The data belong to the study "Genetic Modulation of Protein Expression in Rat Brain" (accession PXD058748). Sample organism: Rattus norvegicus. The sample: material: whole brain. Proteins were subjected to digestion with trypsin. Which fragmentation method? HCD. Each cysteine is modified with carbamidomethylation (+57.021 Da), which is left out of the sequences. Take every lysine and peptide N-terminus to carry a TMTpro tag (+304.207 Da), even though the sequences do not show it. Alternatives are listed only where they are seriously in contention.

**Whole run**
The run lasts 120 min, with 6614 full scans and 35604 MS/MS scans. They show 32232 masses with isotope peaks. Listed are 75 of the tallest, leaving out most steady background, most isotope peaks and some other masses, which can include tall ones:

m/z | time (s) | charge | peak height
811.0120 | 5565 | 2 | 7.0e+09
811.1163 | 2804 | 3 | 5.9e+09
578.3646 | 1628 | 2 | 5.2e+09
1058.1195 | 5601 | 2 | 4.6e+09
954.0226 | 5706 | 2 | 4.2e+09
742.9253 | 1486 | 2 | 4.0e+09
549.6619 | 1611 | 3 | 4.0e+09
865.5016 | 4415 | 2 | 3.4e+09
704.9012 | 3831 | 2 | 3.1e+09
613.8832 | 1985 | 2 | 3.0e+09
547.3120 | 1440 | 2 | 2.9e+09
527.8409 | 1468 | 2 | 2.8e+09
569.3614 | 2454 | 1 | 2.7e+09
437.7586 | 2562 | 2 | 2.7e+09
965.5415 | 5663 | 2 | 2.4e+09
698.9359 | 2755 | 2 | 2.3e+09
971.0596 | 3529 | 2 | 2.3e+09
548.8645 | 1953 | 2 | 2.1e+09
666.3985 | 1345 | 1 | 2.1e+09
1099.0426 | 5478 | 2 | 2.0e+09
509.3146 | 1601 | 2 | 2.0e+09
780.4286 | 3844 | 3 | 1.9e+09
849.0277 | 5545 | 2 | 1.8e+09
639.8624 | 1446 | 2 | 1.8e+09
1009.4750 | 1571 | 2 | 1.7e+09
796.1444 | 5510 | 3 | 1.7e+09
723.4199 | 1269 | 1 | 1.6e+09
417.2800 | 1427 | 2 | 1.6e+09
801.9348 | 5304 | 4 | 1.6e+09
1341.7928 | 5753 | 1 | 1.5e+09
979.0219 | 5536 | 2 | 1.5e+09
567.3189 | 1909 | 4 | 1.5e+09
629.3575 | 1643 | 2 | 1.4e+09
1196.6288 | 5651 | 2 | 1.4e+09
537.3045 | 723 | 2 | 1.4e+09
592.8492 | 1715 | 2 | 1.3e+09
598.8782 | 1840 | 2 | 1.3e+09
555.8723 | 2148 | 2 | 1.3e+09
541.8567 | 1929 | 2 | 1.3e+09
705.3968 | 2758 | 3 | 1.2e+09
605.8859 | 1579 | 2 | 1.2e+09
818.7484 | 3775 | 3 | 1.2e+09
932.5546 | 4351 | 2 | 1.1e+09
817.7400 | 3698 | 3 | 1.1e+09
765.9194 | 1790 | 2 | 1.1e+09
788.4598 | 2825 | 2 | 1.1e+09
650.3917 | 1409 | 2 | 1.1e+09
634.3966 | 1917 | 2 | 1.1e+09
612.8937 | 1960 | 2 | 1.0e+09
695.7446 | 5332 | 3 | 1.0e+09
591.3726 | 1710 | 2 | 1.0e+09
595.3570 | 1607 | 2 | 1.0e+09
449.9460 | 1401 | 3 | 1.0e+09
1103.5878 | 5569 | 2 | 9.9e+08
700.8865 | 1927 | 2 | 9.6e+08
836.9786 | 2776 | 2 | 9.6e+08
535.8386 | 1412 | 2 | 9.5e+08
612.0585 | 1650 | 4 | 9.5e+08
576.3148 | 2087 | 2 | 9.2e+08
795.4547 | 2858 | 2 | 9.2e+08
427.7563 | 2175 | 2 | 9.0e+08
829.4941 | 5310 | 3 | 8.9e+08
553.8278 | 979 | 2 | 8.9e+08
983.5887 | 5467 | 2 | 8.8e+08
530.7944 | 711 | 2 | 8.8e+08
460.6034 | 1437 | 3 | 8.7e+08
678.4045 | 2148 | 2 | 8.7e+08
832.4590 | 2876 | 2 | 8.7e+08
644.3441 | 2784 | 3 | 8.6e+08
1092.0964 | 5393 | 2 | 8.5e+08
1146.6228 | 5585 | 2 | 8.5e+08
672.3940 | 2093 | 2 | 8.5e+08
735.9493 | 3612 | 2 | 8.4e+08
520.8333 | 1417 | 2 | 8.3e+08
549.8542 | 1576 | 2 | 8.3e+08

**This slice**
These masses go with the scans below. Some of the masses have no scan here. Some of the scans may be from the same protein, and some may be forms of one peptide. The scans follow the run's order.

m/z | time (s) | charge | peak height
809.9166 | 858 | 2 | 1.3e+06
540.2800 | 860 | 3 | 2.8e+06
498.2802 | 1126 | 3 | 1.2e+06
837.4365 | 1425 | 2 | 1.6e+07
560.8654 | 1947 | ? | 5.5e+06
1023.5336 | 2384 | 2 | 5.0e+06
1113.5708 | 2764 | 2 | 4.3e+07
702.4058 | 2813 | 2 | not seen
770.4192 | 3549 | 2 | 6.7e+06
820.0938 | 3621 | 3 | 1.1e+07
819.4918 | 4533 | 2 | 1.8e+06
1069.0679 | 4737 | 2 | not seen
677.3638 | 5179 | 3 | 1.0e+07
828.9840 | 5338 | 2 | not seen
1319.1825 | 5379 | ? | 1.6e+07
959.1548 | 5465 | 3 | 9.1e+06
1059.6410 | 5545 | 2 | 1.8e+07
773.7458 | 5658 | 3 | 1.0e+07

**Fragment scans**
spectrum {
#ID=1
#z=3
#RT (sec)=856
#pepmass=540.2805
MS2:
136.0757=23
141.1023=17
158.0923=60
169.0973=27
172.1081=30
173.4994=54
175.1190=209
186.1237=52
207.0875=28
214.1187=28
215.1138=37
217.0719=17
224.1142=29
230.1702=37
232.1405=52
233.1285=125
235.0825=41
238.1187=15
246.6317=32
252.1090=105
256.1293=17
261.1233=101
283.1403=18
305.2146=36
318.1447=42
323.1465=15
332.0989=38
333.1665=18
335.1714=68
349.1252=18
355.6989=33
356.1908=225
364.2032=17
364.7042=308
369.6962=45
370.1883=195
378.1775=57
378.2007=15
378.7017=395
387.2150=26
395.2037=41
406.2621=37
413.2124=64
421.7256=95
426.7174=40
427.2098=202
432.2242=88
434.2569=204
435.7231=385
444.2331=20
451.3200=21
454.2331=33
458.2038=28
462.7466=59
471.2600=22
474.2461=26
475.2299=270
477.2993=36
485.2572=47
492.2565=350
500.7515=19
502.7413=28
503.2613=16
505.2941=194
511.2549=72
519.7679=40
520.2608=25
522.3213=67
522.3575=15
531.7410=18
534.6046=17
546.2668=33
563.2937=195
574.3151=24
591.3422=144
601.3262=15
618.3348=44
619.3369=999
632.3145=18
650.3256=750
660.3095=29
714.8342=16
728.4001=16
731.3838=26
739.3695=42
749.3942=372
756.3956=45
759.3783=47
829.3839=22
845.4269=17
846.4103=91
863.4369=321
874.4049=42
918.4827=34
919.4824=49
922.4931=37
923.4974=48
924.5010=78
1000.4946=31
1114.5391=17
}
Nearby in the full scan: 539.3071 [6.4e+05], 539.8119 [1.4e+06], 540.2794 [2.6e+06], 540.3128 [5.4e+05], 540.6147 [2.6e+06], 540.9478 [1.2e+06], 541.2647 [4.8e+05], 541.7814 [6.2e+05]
Peptide: EANHNVSAPYGR
Confidence: high, 99%
Marked peaks:
ion	m/z
Imm-Y	136.08
internal AP-CO	141.10
y1-NH3	158.09
internal AP	169.10
y1	175.12
internal NV-CO	186.12
internal NV	214.12
y2-NH3	215.11
internal NH-CO	224.11
y2	232.14
internal PY-CO	233.13
y4-NH3++	238.12
y4++	246.63
internal NH	252.11
internal SAP	256.13
internal PY	261.12
cleaved tag	305.21
internal PYG	318.14
internal ANH	323.15
b4-H2O++	369.70
b4-NH3++	370.19
y3-NH3	378.18
b4++	378.70
y3	395.20
a1	406.26
b5-H2O++	426.72
b5-NH3++	427.21
y8++	432.22
b1	434.26
b5++	435.72
y4-H2O	474.25
y4-NH3	475.23
a2	477.30
b6++	485.26
y4	492.26
y9++	500.75
b2	505.29
b7-H2O++	519.77
b7-NH3++	520.26
precursor-NH3+++	534.60
y5-NH3	546.27
y5	563.29
a3	591.34
b3-H2O	601.33
b3	619.34
y6-H2O	632.31
y6	650.33
a4	728.40
y7-H2O	731.38
b4-NH3	739.37
y7	749.39
b4	756.40
y8-H2O	845.43
y8-NH3	846.41
y8	863.44
y9	1000.49
y10	1114.54

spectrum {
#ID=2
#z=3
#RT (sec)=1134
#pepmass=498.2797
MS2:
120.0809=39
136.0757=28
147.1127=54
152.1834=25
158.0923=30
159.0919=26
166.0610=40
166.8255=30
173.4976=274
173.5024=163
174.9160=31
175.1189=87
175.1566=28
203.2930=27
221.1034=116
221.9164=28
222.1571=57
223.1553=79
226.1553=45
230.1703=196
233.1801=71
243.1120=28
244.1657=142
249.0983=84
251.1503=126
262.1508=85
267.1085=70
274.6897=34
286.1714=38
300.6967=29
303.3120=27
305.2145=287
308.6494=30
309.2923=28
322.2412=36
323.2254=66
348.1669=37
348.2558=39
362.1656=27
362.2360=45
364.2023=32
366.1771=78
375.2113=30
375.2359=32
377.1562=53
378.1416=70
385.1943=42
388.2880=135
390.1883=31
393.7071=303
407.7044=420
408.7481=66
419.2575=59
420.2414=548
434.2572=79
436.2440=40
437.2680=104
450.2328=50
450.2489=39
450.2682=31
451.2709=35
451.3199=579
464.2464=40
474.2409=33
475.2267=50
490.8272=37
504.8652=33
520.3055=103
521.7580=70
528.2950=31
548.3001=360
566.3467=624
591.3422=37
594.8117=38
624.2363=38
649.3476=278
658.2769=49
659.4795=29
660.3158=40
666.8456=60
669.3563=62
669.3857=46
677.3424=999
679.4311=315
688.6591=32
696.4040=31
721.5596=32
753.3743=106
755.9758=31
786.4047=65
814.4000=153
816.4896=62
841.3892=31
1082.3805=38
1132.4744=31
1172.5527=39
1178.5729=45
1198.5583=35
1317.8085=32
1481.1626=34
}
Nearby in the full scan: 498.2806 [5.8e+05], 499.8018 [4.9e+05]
Peptide: DQEHLDK
Confidence: high, 99%
Marked peaks:
ion	m/z
internal HL-CO	223.16
internal EH-H2O	249.10
internal HL	251.15
internal EH	267.11
cleaved tag	305.21
internal HLD	366.18
b4++	407.70
y4++	408.75
b1	420.24
y1	451.32
b5++	464.25
a2	520.31
b6++	521.76
y6-H2O++	528.30
b2	548.30
y2	566.35
a3	649.35
b3-NH3	660.32
b3	677.34
y3	679.43
a4	786.40
b4	814.40
y4	816.49

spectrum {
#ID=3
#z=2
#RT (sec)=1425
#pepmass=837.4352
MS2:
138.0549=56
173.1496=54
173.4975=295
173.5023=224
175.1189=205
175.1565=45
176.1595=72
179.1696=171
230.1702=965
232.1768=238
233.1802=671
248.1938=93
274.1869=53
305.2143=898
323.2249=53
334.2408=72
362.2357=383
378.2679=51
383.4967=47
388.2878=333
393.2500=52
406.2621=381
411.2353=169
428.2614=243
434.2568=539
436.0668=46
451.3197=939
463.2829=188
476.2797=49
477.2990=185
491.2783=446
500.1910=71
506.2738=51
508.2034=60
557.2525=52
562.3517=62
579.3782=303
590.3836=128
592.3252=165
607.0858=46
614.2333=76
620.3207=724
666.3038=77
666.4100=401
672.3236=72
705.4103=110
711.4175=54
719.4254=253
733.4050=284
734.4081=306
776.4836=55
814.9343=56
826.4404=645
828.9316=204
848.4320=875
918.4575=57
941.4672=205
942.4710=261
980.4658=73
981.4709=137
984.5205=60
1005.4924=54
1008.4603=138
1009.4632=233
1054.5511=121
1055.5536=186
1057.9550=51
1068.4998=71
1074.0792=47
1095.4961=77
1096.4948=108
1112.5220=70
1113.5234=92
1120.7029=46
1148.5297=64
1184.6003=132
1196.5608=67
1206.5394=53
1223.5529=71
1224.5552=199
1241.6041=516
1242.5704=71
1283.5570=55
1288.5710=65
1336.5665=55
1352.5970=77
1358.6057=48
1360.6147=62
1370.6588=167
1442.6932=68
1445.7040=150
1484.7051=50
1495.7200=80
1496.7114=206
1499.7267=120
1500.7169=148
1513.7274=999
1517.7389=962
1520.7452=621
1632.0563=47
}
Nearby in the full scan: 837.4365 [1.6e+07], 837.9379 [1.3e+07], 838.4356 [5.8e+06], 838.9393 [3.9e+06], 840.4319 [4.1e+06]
Peptide: GEELDCSQK
Confidence: high, 99%
Marked peaks:
ion	m/z
cleaved tag	305.21
a1	334.24
b1	362.24
y1	451.32
a2	463.28
b2	491.28
y2-NH3	562.35
y2	579.38
a3	592.33
b3	620.32
y3	666.41
a4	705.41
b4	733.41
y4	826.44
b5	848.43
y5	941.47
a6	980.47
b6	1008.46
y6	1054.55
b7	1095.50
b8	1223.55
Likely interfering peptide: EPCGGQNTVPGVR, charge 2, m/z 837.93; its peaks: y1 175.12, y2 274.19, y4 428.26, y10 984.52, b8 1148.53, y12 1241.60

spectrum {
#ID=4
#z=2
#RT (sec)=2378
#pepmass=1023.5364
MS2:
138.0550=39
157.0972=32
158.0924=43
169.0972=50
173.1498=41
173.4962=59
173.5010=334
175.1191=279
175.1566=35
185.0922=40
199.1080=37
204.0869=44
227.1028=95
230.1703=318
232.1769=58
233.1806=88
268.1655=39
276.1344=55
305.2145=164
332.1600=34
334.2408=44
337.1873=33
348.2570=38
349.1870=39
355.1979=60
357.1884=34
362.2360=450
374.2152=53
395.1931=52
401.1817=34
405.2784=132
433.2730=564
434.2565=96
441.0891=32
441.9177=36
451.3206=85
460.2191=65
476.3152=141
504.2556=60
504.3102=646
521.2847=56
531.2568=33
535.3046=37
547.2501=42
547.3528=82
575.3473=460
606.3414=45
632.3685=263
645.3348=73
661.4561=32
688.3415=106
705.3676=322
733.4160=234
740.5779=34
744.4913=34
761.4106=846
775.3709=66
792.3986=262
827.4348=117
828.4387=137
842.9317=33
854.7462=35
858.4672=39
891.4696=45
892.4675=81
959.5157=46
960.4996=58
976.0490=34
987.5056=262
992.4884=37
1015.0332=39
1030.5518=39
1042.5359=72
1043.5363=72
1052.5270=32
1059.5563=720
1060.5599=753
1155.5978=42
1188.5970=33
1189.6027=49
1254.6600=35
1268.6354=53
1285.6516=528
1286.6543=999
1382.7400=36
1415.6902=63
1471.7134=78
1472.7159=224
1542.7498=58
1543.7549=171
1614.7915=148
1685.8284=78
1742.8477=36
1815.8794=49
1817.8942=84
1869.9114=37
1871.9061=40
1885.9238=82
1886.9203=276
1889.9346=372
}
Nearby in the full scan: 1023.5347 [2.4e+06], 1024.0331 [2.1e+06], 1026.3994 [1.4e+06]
Peptide: GAAAGEPEPAVSPSFQAR
Confidence: high, 99%
Marked peaks:
ion	m/z
internal SP-CO	157.10
y1-NH3	158.09
internal PA	169.10
y1	175.12
internal SP	185.09
internal EP-CO	199.11
internal EP	227.10
internal PAV	268.17
internal FQ	276.13
cleaved tag	305.21
internal PSF	332.16
a1	334.24
internal PAVS	355.20
y3-NH3	357.19
b1	362.24
y3	374.22
internal PEPA	395.19
a2	405.28
b2	433.27
internal PSFQ	460.22
a3	476.32
y4-NH3	504.26
b3	504.31
y4	521.28
internal PSFQA	531.26
a4	547.35
b4	575.35
b5	632.37
y6-NH3	688.34
y6	705.37
a6	733.42
b6	761.41
y7-NH3	775.37
y7	792.40
b7	858.47
y8	891.47
a8	959.52
b8	987.51
y10-NH3	1042.54
y10-NH3 iso1	1043.54
y10	1059.56
y10 iso1	1060.56
b10	1155.60
y11	1188.60
b11	1254.66
y12-NH3	1268.64
y12	1285.65
y14	1471.71
y15	1542.75

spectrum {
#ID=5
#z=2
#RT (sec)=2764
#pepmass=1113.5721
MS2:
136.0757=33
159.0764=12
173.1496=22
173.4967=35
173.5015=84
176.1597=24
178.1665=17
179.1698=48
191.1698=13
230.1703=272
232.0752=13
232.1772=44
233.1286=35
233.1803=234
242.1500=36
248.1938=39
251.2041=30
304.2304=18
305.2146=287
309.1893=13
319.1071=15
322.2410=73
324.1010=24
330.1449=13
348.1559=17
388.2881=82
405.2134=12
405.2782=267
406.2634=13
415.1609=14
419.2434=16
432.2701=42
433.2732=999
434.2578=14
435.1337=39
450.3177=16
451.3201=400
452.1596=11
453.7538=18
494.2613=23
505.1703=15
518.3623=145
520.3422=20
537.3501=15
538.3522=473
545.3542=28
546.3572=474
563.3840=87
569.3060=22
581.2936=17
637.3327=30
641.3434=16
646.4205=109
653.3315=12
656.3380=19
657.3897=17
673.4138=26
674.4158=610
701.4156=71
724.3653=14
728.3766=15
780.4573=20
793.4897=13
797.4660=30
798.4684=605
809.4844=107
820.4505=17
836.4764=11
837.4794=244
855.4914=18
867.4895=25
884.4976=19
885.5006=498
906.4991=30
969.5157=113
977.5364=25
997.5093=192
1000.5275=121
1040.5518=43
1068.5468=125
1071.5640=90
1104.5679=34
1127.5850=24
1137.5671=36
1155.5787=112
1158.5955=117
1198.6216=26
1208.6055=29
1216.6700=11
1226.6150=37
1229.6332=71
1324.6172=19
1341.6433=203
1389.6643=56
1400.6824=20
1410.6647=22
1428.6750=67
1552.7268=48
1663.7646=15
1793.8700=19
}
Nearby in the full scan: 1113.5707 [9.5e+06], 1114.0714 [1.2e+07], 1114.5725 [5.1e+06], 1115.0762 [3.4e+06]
Peptide: QLQYCASADSPYSK
Confidence: high, 99%
Marked peaks:
ion	m/z
Imm-Y	136.08
internal AS	159.08
internal CA	232.08
internal LQ	242.15
cleaved tag	305.21
internal CAS	319.11
internal YC	324.10
internal SPY-H2O	330.14
internal SPY	348.16
internal LQY	405.21
a1	405.28
b1	433.27
y1	451.32
internal QYC	452.16
a2	518.36
y2-H2O	520.34
y2	538.35
b2	546.36
a3	646.42
b3-NH3	657.39
b3	674.42
y3	701.42
y4-H2O	780.46
y4	798.47
a4	809.48
b4-NH3	820.45
b4	837.48
y5-H2O	867.49
y5	885.50
a5	969.52
b5	997.51
y6	1000.53
a6	1040.55
b6	1068.55
y7	1071.56
precursor-H2O++	1104.57
a7	1127.59
b7-H2O	1137.57
b7	1155.58
y8	1158.60
a8	1198.62
b8-H2O	1208.61
b8	1226.62
y9	1229.63
b9-NH3	1324.62
b9	1341.64
y10	1389.66
a10	1400.68
b10-H2O	1410.66
b10	1428.68
y11	1552.73
y12-NH3	1663.76
y13	1793.87

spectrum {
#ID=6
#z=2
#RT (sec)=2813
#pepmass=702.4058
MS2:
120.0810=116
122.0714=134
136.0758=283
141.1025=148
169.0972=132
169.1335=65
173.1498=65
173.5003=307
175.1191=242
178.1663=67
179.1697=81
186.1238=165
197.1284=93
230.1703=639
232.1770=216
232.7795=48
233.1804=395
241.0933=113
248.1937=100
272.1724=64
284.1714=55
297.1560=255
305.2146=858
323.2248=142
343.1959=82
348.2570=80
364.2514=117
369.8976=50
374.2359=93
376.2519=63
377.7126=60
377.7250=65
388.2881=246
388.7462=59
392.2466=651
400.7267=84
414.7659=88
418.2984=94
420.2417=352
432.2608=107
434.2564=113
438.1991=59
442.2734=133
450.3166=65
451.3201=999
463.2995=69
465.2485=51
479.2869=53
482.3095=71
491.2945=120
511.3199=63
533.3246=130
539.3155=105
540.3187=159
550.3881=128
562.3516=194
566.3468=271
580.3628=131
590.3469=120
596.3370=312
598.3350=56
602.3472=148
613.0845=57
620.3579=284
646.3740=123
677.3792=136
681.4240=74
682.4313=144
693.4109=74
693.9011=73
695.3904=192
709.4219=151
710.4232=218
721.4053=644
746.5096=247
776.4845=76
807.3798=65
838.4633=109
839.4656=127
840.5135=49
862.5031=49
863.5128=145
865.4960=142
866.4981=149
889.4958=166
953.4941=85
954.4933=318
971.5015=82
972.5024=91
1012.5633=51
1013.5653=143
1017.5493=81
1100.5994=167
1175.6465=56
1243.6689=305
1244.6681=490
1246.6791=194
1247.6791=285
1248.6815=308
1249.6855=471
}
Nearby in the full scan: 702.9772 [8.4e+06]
Peptide: SFGIEDK
Confidence: high, 99%
Marked peaks:
ion	m/z
Imm-F	120.08
cleaved tag	305.21
a1	364.25
b1	392.25
y1	451.32
a2	511.32
b2	539.32
y2	566.35
b3	596.34
y3-H2O	677.38
a4	681.42
y3	695.39
b4	709.42
b5	838.46
y5	865.50
y5 iso1	866.50
b6	953.49
y6	1012.56

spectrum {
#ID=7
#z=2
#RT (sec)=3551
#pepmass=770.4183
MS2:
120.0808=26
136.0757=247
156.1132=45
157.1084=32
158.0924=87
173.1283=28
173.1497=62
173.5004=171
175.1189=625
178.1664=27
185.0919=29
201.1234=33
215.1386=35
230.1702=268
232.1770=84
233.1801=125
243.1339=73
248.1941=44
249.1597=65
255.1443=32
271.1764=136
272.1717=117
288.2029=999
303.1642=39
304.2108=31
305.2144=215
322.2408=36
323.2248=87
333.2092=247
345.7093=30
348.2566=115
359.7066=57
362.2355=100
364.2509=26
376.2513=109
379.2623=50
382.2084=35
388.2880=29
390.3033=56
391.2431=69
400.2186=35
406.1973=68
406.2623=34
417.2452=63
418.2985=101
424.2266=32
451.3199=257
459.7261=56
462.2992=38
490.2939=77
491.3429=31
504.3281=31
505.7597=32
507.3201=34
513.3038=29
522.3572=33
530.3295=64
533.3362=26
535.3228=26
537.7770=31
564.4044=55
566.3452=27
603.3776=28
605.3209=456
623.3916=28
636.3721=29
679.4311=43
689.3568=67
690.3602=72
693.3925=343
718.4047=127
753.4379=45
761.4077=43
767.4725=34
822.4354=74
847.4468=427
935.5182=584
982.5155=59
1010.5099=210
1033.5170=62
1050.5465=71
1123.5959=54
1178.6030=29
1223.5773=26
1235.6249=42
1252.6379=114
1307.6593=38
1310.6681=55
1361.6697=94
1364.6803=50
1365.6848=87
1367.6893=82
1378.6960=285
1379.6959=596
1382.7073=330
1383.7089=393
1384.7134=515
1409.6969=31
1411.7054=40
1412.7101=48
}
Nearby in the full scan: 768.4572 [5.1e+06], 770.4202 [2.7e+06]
Peptide: GQDIEYIEIR
Confidence: high, 99%
Marked peaks:
ion	m/z
Imm-Y	136.08
y1-H2O	157.11
y1-NH3	158.09
y1	175.12
internal IE-CO	215.14
internal IE	243.13
y2-NH3	271.18
y2	288.20
cleaved tag	305.21
b1	362.24
y3-NH3	400.22
internal IEY	406.20
y3	417.25
a2	462.30
b2	490.29
y4-NH3	513.30
y4	530.33
b3	605.32
y5	693.39
b4	718.40
precursor-H2O++	761.41
y6	822.44
b5	847.45
y7	935.52
a6	982.52
b6	1010.51
y8-NH3	1033.52
y8	1050.55
b7	1123.60
y9	1178.60
b8	1252.64

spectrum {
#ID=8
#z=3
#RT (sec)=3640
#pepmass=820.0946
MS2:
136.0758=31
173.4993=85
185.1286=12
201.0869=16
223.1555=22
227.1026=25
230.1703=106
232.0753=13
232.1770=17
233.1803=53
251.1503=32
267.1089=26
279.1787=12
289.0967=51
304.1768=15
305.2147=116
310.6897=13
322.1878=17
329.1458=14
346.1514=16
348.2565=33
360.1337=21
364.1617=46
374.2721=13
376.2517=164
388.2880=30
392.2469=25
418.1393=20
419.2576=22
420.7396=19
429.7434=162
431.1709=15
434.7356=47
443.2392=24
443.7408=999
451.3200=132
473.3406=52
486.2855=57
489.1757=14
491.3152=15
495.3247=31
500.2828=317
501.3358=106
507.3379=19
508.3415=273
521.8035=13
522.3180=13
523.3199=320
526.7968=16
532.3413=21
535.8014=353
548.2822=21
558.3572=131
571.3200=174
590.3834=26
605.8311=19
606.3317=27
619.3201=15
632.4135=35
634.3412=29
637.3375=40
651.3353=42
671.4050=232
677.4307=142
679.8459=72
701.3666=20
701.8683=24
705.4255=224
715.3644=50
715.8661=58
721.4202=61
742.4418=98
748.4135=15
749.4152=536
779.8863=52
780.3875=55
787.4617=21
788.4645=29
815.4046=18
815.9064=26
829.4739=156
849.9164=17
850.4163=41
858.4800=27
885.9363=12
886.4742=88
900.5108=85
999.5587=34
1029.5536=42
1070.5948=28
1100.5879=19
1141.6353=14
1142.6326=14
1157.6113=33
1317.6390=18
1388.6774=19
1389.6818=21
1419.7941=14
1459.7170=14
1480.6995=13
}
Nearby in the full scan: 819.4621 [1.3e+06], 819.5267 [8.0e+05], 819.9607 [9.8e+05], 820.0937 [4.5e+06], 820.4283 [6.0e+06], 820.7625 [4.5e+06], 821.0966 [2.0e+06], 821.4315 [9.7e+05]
Peptide: AFPEHLAACGAEASAYGK
Confidence: high, 99%
Marked peaks:
ion	m/z
Imm-Y	136.08
internal LA	185.13
internal AE	201.09
internal HL-CO	223.16
internal PE	227.10
internal AC	232.08
internal HL	251.15
internal EH	267.11
internal ACG	289.10
cleaved tag	305.21
internal HLA	322.19
internal GAEA	329.15
internal PEH-H2O	346.15
a1	348.26
internal AACG	360.13
internal PEH	364.16
b1	376.25
internal CGAE	418.14
b5-H2O++	434.74
b5++	443.74
y1	451.32
y2-NH3	491.32
a2	495.32
b6++	500.28
y2	508.34
b2	523.32
b7-H2O++	526.80
b7++	535.80
internal PEHLA	548.28
b8++	571.32
internal PEHLAA	619.32
b9++	651.34
y3	671.41
b10++	679.85
b11++	715.36
b11++ iso1	715.87
a4	721.42
y4	742.44
b4	749.42
b12++	779.89
b12++ iso1	780.39
b13++	815.40
b13++ iso1	815.91
y5	829.47
b14-H2O++	849.92
a5	858.48
b5	886.47
y6	900.51
b6	999.56
y7	1029.55
b7	1070.59
y8	1100.59
b8	1141.64
b8 iso1	1142.63
y9	1157.61
y10	1317.64
y11	1388.68
y11 iso1	1389.68
y12	1459.72

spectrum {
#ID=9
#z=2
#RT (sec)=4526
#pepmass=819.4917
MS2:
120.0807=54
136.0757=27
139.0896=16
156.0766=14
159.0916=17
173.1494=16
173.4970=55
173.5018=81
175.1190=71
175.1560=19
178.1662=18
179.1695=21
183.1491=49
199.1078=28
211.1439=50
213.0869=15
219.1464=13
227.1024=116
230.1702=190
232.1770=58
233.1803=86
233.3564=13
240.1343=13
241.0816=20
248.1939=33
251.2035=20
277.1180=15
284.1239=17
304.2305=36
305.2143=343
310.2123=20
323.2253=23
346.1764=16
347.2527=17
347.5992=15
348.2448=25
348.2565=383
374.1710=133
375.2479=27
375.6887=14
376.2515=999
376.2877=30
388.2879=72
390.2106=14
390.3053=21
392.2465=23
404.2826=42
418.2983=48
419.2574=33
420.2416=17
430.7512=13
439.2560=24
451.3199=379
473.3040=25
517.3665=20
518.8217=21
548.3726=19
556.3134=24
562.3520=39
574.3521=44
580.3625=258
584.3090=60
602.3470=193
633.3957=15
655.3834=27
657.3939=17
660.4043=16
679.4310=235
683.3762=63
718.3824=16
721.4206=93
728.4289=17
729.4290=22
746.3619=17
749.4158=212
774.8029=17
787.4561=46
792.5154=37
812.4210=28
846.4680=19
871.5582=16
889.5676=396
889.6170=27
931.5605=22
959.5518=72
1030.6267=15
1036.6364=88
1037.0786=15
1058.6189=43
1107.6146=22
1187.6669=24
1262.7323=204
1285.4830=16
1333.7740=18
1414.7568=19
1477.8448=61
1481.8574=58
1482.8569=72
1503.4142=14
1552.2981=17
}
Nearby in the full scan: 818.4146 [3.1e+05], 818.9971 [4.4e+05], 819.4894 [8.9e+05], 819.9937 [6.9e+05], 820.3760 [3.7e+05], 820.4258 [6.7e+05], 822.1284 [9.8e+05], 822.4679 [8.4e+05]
Peptide: APEFPIVEK
Confidence: high, 99%
Marked peaks:
ion	m/z
Imm-F	120.08
internal PI-CO	183.15
internal PE-CO	199.11
internal PI	211.14
internal PE	227.10
internal EF	277.12
cleaved tag	305.21
internal PIV	310.21
a1	348.26
internal PEF	374.17
b1	376.25
internal PIVE	439.26
y1	451.32
b2	473.30
y6++	518.82
y2-H2O	562.35
a3	574.35
y2	580.36
internal PEFPI	584.31
b3	602.35
y3	679.43
internal PEFPIV	683.38
a4	721.42
b4	749.42
y4	792.52
b5	846.47
y5-H2O	871.56
y5	889.57
a6	931.56
b6	959.55
a7	1030.63
y6	1036.64
b7	1058.62
b8	1187.67
y8	1262.73

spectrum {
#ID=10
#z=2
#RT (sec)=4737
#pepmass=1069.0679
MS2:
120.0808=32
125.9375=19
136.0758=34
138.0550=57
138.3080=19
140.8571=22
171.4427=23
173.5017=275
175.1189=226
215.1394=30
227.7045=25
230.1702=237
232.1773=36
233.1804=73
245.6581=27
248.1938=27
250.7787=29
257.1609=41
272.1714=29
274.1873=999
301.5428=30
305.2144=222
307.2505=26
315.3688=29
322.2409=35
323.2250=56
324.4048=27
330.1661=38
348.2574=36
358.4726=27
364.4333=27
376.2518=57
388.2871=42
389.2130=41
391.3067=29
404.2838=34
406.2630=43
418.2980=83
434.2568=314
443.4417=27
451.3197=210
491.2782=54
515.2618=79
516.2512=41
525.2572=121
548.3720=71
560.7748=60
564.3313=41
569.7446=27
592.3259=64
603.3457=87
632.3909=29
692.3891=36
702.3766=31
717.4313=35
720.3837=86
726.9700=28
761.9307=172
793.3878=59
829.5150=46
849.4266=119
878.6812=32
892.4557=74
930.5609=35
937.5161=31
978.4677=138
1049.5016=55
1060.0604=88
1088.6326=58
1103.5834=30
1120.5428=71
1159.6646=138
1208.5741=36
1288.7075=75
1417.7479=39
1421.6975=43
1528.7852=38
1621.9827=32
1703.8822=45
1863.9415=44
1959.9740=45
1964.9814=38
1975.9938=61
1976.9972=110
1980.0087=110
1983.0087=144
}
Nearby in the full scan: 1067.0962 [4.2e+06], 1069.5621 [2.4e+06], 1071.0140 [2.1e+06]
Peptide: EGTQEEAASTLLLTDVR
Confidence: high, 99%
Marked peaks:
ion	m/z
y1	175.12
internal TL	215.14
y2-NH3	257.16
y2	274.19
cleaved tag	305.21
internal LTD	330.17
y3	389.21
a1	406.26
b1	434.26
b2	491.28
a3	564.33
b3	592.33
y5	603.35
a4	692.39
b4-H2O	702.38
b4	720.38
y7	829.52
b5	849.43
y8	930.56
b6	978.47
b7	1049.50
precursor-H2O++	1060.06
y10	1088.63
b8	1120.54
y11	1159.66
y12	1288.71
y13	1417.75
b11	1421.70
y14-NH3	1528.79
y16	1703.88
b15	1863.94

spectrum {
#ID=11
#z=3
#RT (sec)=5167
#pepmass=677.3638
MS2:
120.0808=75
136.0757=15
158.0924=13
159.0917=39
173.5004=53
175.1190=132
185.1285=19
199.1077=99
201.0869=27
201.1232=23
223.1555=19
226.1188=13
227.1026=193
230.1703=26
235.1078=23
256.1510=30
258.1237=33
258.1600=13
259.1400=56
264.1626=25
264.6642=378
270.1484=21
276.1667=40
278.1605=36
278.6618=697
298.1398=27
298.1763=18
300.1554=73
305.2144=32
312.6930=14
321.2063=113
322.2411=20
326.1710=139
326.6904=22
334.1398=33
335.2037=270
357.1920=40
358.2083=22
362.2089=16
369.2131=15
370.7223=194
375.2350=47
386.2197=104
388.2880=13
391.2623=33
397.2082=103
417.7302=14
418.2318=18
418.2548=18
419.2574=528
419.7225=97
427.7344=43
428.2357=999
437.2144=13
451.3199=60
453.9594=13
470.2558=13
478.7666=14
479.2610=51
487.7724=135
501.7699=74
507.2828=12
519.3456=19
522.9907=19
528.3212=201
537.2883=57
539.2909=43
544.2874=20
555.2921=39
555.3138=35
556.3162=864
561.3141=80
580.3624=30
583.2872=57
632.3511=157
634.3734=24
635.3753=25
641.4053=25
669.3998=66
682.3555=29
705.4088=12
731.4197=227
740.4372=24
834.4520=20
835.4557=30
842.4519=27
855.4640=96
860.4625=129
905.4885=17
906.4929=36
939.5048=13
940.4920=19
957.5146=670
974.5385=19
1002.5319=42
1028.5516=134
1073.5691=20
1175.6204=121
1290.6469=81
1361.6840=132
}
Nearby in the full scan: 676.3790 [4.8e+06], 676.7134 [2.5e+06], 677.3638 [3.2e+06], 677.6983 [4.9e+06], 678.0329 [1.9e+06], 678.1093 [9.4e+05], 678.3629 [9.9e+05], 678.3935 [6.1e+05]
Peptide: NHIADFAPEVAWVTR
Confidence: high, 99%
Marked peaks:
ion	m/z
Imm-F	120.08
y1-NH3	158.09
Imm-W	159.09
y1	175.12
internal IA	185.13
internal PE-CO	199.11
internal VT	201.12
internal PE	227.10
internal AW	258.12
y2-NH3	259.14
b2-NH3++	270.15
y2	276.17
b2++	278.66
internal APE	298.14
internal IAD	300.16
cleaved tag	305.21
internal PEV	326.17
b3-NH3++	326.69
internal ADF	334.14
b3++	335.20
internal VAW	357.19
y3-NH3	358.21
b4-NH3++	362.21
b4++	370.72
y3	375.24
a1	391.26
internal APEV	397.21
b1	419.26
b5-NH3++	419.72
b5++	428.24
internal HIAD	437.21
y8-H2O++	470.26
y8++	479.26
b6++	501.77
a2	528.32
b7++	537.29
b2-NH3	539.29
y4-NH3	544.29
b2	556.32
y4	561.31
internal PEVAW	583.29
y5	632.35
a3	641.41
b3	669.40
internal PEVAWV	682.36
y6	731.42
b4	740.44
y7-H2O	842.45
b5	855.46
y7	860.46
y8-H2O	939.50
y8-NH3	940.49
y8	957.51
a6	974.54
b6	1002.53
y9	1028.55
b7	1073.57
y10	1175.62
y11	1290.65
y12	1361.68
Likely interfering peptide: SLEAEALAEDIEK, charge 3, m/z 676.04; its peaks: y1 451.32, y2 580.36, b3 634.37, b4 705.41, b5 834.45, b6 905.49

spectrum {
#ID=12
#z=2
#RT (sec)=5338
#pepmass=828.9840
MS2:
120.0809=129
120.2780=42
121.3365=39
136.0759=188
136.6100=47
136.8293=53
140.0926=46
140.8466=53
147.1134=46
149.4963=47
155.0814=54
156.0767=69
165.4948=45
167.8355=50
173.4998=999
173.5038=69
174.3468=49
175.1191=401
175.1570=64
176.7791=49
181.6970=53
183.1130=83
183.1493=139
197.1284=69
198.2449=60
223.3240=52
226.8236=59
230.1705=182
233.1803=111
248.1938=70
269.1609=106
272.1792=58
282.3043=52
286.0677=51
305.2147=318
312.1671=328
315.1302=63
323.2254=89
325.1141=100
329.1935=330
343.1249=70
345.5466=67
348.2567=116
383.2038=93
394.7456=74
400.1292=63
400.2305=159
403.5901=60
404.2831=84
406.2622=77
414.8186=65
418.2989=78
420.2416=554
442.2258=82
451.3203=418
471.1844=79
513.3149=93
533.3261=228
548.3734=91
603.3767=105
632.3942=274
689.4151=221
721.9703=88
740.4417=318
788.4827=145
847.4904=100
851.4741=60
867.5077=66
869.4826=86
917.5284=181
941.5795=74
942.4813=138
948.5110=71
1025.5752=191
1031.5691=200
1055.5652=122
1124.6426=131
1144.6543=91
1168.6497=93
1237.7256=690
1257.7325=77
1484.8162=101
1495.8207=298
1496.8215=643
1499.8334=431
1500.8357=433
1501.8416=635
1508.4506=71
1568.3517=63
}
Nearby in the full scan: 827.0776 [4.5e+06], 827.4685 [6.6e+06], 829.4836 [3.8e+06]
Peptide: DLVGVENLIAPGR
Confidence: high, 99%
Marked peaks:
ion	m/z
y1	175.12
cleaved tag	305.21
y3-NH3	312.17
y3	329.19
y4-NH3	383.20
y4	400.23
b1	420.24
y5	513.31
b2	533.33
b3	632.39
b4	689.42
y7	740.44
b5	788.48
y8-H2O	851.47
y8	869.48
b6	917.53
y10	1025.58
b7	1031.57
y11	1124.64
b8	1144.65
y12	1237.73
b9	1257.73

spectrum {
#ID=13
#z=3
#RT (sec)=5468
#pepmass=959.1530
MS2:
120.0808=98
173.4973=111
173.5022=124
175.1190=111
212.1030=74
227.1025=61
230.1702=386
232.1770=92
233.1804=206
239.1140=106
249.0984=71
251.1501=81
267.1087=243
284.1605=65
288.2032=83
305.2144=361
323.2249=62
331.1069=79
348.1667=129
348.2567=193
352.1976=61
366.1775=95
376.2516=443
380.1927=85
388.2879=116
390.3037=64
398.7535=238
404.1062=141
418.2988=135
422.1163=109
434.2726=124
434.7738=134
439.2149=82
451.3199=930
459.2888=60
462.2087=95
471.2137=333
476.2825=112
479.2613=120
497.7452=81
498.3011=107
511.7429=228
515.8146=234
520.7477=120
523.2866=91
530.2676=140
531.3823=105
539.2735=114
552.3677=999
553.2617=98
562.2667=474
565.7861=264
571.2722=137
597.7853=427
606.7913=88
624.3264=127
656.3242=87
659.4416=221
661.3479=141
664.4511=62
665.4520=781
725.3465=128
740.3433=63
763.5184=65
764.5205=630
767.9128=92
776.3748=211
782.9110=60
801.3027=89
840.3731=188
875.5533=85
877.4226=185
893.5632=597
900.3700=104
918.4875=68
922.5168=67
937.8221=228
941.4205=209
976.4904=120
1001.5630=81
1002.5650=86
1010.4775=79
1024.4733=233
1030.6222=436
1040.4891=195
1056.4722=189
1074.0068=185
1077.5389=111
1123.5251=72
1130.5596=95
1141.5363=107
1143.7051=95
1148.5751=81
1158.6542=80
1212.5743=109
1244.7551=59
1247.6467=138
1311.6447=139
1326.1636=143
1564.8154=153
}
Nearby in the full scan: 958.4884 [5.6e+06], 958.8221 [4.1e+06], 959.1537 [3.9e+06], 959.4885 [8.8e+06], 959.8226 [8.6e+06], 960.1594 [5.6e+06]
Peptide: AM(+15.99)SDDTVTAVCCTLHEVITK
Confidence: high, 99%
Marked peaks:
ion	m/z
internal HE-CO	239.11
internal HE-H2O	249.10
internal LH	251.15
internal HE	267.11
cleaved tag	305.21
internal HEV-H2O	348.17
a1	348.26
internal TLH	352.20
internal HEV	366.18
b1	376.25
internal LHE	380.19
internal CCT-H2O	404.11
internal CCT	422.12
y1	451.32
b2-CH4SO	459.29
internal LHEV	479.26
y6++	515.81
b2	523.29
y2	552.37
b4-CH4SO	661.35
y3	665.45
b4	725.35
y4	764.52
b5-CH4SO	776.37
y10++	782.91
b5	840.37
y5-H2O	875.55
b6-CH4SO	877.42
y5	893.56
y13++	918.49
precursor-CH4SO+++	937.82
b6	941.42
b7-CH4SO	976.49
y6	1030.62
b7	1040.49
b16++	1056.47
b8-CH4SO	1077.54
b8-H2O	1123.53
b8	1141.54
y7	1143.71
b9-CH4SO	1148.58
b9	1212.57
y8	1244.76
b10-CH4SO	1247.65
b10	1311.64
y10	1564.82

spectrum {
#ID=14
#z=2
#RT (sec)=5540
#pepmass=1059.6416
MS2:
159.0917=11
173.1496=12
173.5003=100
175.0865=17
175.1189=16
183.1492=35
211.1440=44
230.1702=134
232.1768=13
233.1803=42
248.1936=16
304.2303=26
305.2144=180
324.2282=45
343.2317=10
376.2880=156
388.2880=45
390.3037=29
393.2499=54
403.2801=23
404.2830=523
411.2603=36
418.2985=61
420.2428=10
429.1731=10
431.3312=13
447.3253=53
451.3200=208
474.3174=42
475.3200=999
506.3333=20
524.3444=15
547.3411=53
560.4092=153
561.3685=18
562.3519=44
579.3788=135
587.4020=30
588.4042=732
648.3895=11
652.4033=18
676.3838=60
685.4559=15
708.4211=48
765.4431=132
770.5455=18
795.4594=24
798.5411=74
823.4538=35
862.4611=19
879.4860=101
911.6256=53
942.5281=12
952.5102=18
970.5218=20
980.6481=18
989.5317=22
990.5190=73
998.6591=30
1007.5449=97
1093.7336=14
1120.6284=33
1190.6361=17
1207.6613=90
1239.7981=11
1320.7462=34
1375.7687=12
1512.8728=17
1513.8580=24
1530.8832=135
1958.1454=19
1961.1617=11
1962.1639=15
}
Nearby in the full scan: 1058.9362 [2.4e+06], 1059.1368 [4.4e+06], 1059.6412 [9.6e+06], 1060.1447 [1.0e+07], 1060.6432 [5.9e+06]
Peptide: VAIPLLSIQNGEQK
Confidence: high, 99%
Marked peaks:
ion	m/z
internal IP-CO	183.15
internal IP	211.14
cleaved tag	305.21
internal IPL	324.23
a1	376.29
b1	404.28
internal PLLS	411.26
internal QNGE	429.17
a2	447.33
y1	451.32
b2	475.32
internal PLLSI	524.34
a3	560.41
y2-H2O	561.37
y2-NH3	562.35
y2	579.38
b3	588.40
internal PLLSIQ	652.40
b4	685.46
y3	708.42
y4	765.44
a5	770.55
b5	798.54
y5-NH3	862.46
y5	879.49
b6	911.63
b7-H2O	980.65
y6-H2O	989.53
y6-NH3	990.52
b7	998.66
y6	1007.54
b8-H2O	1093.73
y7	1120.63
y8-NH3	1190.64
y8	1207.66
b9	1239.80
y9	1320.75
y11-H2O	1512.87
y11-NH3	1513.86
y11	1530.88

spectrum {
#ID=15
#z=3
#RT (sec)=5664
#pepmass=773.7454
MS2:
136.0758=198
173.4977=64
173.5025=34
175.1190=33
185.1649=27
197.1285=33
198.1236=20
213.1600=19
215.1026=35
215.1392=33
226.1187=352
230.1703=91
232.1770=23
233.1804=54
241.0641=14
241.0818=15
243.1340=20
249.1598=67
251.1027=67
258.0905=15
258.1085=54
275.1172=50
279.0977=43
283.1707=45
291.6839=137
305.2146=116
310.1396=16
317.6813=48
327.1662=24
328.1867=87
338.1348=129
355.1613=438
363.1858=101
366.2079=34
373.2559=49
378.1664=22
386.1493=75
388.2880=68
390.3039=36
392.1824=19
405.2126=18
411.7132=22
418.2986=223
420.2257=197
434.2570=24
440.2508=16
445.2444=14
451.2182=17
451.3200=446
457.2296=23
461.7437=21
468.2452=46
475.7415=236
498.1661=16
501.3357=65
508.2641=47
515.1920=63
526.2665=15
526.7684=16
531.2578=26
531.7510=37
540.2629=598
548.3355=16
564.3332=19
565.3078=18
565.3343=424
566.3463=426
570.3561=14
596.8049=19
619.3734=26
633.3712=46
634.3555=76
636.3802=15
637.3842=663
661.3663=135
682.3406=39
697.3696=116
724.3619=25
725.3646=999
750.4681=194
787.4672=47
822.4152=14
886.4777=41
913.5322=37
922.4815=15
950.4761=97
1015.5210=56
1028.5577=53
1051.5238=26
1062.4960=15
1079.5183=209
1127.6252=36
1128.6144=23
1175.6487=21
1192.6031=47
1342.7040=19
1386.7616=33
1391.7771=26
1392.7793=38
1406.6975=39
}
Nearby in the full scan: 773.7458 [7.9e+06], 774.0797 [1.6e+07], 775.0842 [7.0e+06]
Peptide: LM(+15.99)CPQEIVDYIADK
Confidence: high, 99%
Marked peaks:
ion	m/z
Imm-Y	136.08
internal IV-CO	185.16
internal PQ-CO	198.12
internal IV	213.16
internal VD	215.10
internal EI-CO	215.14
internal PQ	226.12
internal EI	243.13
internal DY-CO	251.10
internal CP	258.09
internal QE	258.11
internal DY	279.10
cleaved tag	305.21
internal IVD	328.19
internal PQE	355.16
internal VDY	378.17
internal CPQ	386.15
a1	390.30
internal DYI	392.18
b1	418.30
y1	451.32
internal EIVD	457.23
internal PQEI	468.25
b2-CH4SO	501.34
internal CPQE	515.19
y2-H2O	548.34
b2	565.33
y2	566.35
y3-H2O	619.37
y3	637.38
b3-CH4SO	661.37
internal PQEIVD	682.34
a3	697.37
b3	725.36
y4	750.47
b4	822.42
b5-CH4SO	886.48
y5	913.53
a5	922.48
b5	950.48
b6-CH4SO	1015.52
y6	1028.56
a6	1051.52
b6-NH3	1062.50
b6	1079.52
y7	1127.63
b7	1192.60
b9-CH4SO	1342.70
b9	1406.70

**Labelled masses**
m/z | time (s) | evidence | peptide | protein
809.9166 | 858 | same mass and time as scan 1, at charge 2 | EANHNVSAPYGR | Cyfip2
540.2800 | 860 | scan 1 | EANHNVSAPYGR | Cyfip2
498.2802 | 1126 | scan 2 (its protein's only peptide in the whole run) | DQEHLDK | Pdrg1 (rests on one peptide)
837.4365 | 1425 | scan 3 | GEELDCSQK | Mctp1
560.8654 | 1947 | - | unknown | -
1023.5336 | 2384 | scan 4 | GAAAGEPEPAVSPSFQAR | Mctp1
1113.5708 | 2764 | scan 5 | QLQYCASADSPYSK | Ctnnd2
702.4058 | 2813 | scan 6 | SFGIEDK | Rad50
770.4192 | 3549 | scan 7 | GQDIEYIEIR | Rad50
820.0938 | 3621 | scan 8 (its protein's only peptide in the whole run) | AFPEHLAACGAEASAYGK | Ndufaf8 (rests on one peptide)
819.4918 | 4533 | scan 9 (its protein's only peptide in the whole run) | APEFPIVEK | Bbs4 (rests on one peptide)
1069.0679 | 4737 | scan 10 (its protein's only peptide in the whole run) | EGTQEEAASTLLLTDVR | Ghdc (rests on one peptide)
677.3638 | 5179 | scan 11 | NHIADFAPEVAWVTR | Eprs1
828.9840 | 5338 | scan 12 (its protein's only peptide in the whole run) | DLVGVENLIAPGR | Farp2 (rests on one peptide)
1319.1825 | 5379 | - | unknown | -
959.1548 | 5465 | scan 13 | AM(+15.99)SDDTVTAVCCTLHEVITK | Ctnnd2
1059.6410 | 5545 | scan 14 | VAIPLLSIQNGEQK | Mctp1
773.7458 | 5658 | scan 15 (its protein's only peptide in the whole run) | LM(+15.99)CPQEIVDYIADK | Ndufab1 (rests on one peptide)

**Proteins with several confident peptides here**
- Scans 3, 4 and 14: 3 peptides of Multiple C2 and transmembrane domain-containing protein 1 (Mctp1, D4ABL6). These scans cover residues 5-22, 227-235 and 654-667 of its 946 residues.
- Scans 5 and 13: 2 peptides of Catenin delta 2 (Ctnnd2, F1M787). These scans cover residues 502-515 and 976-995 of its 1247 residues.
- Scans 6 and 7: 2 peptides of DNA repair protein RAD50 (Rad50, Q9JIL8). These scans cover residues 14-20 and 1157-1166 of its 1312 residues.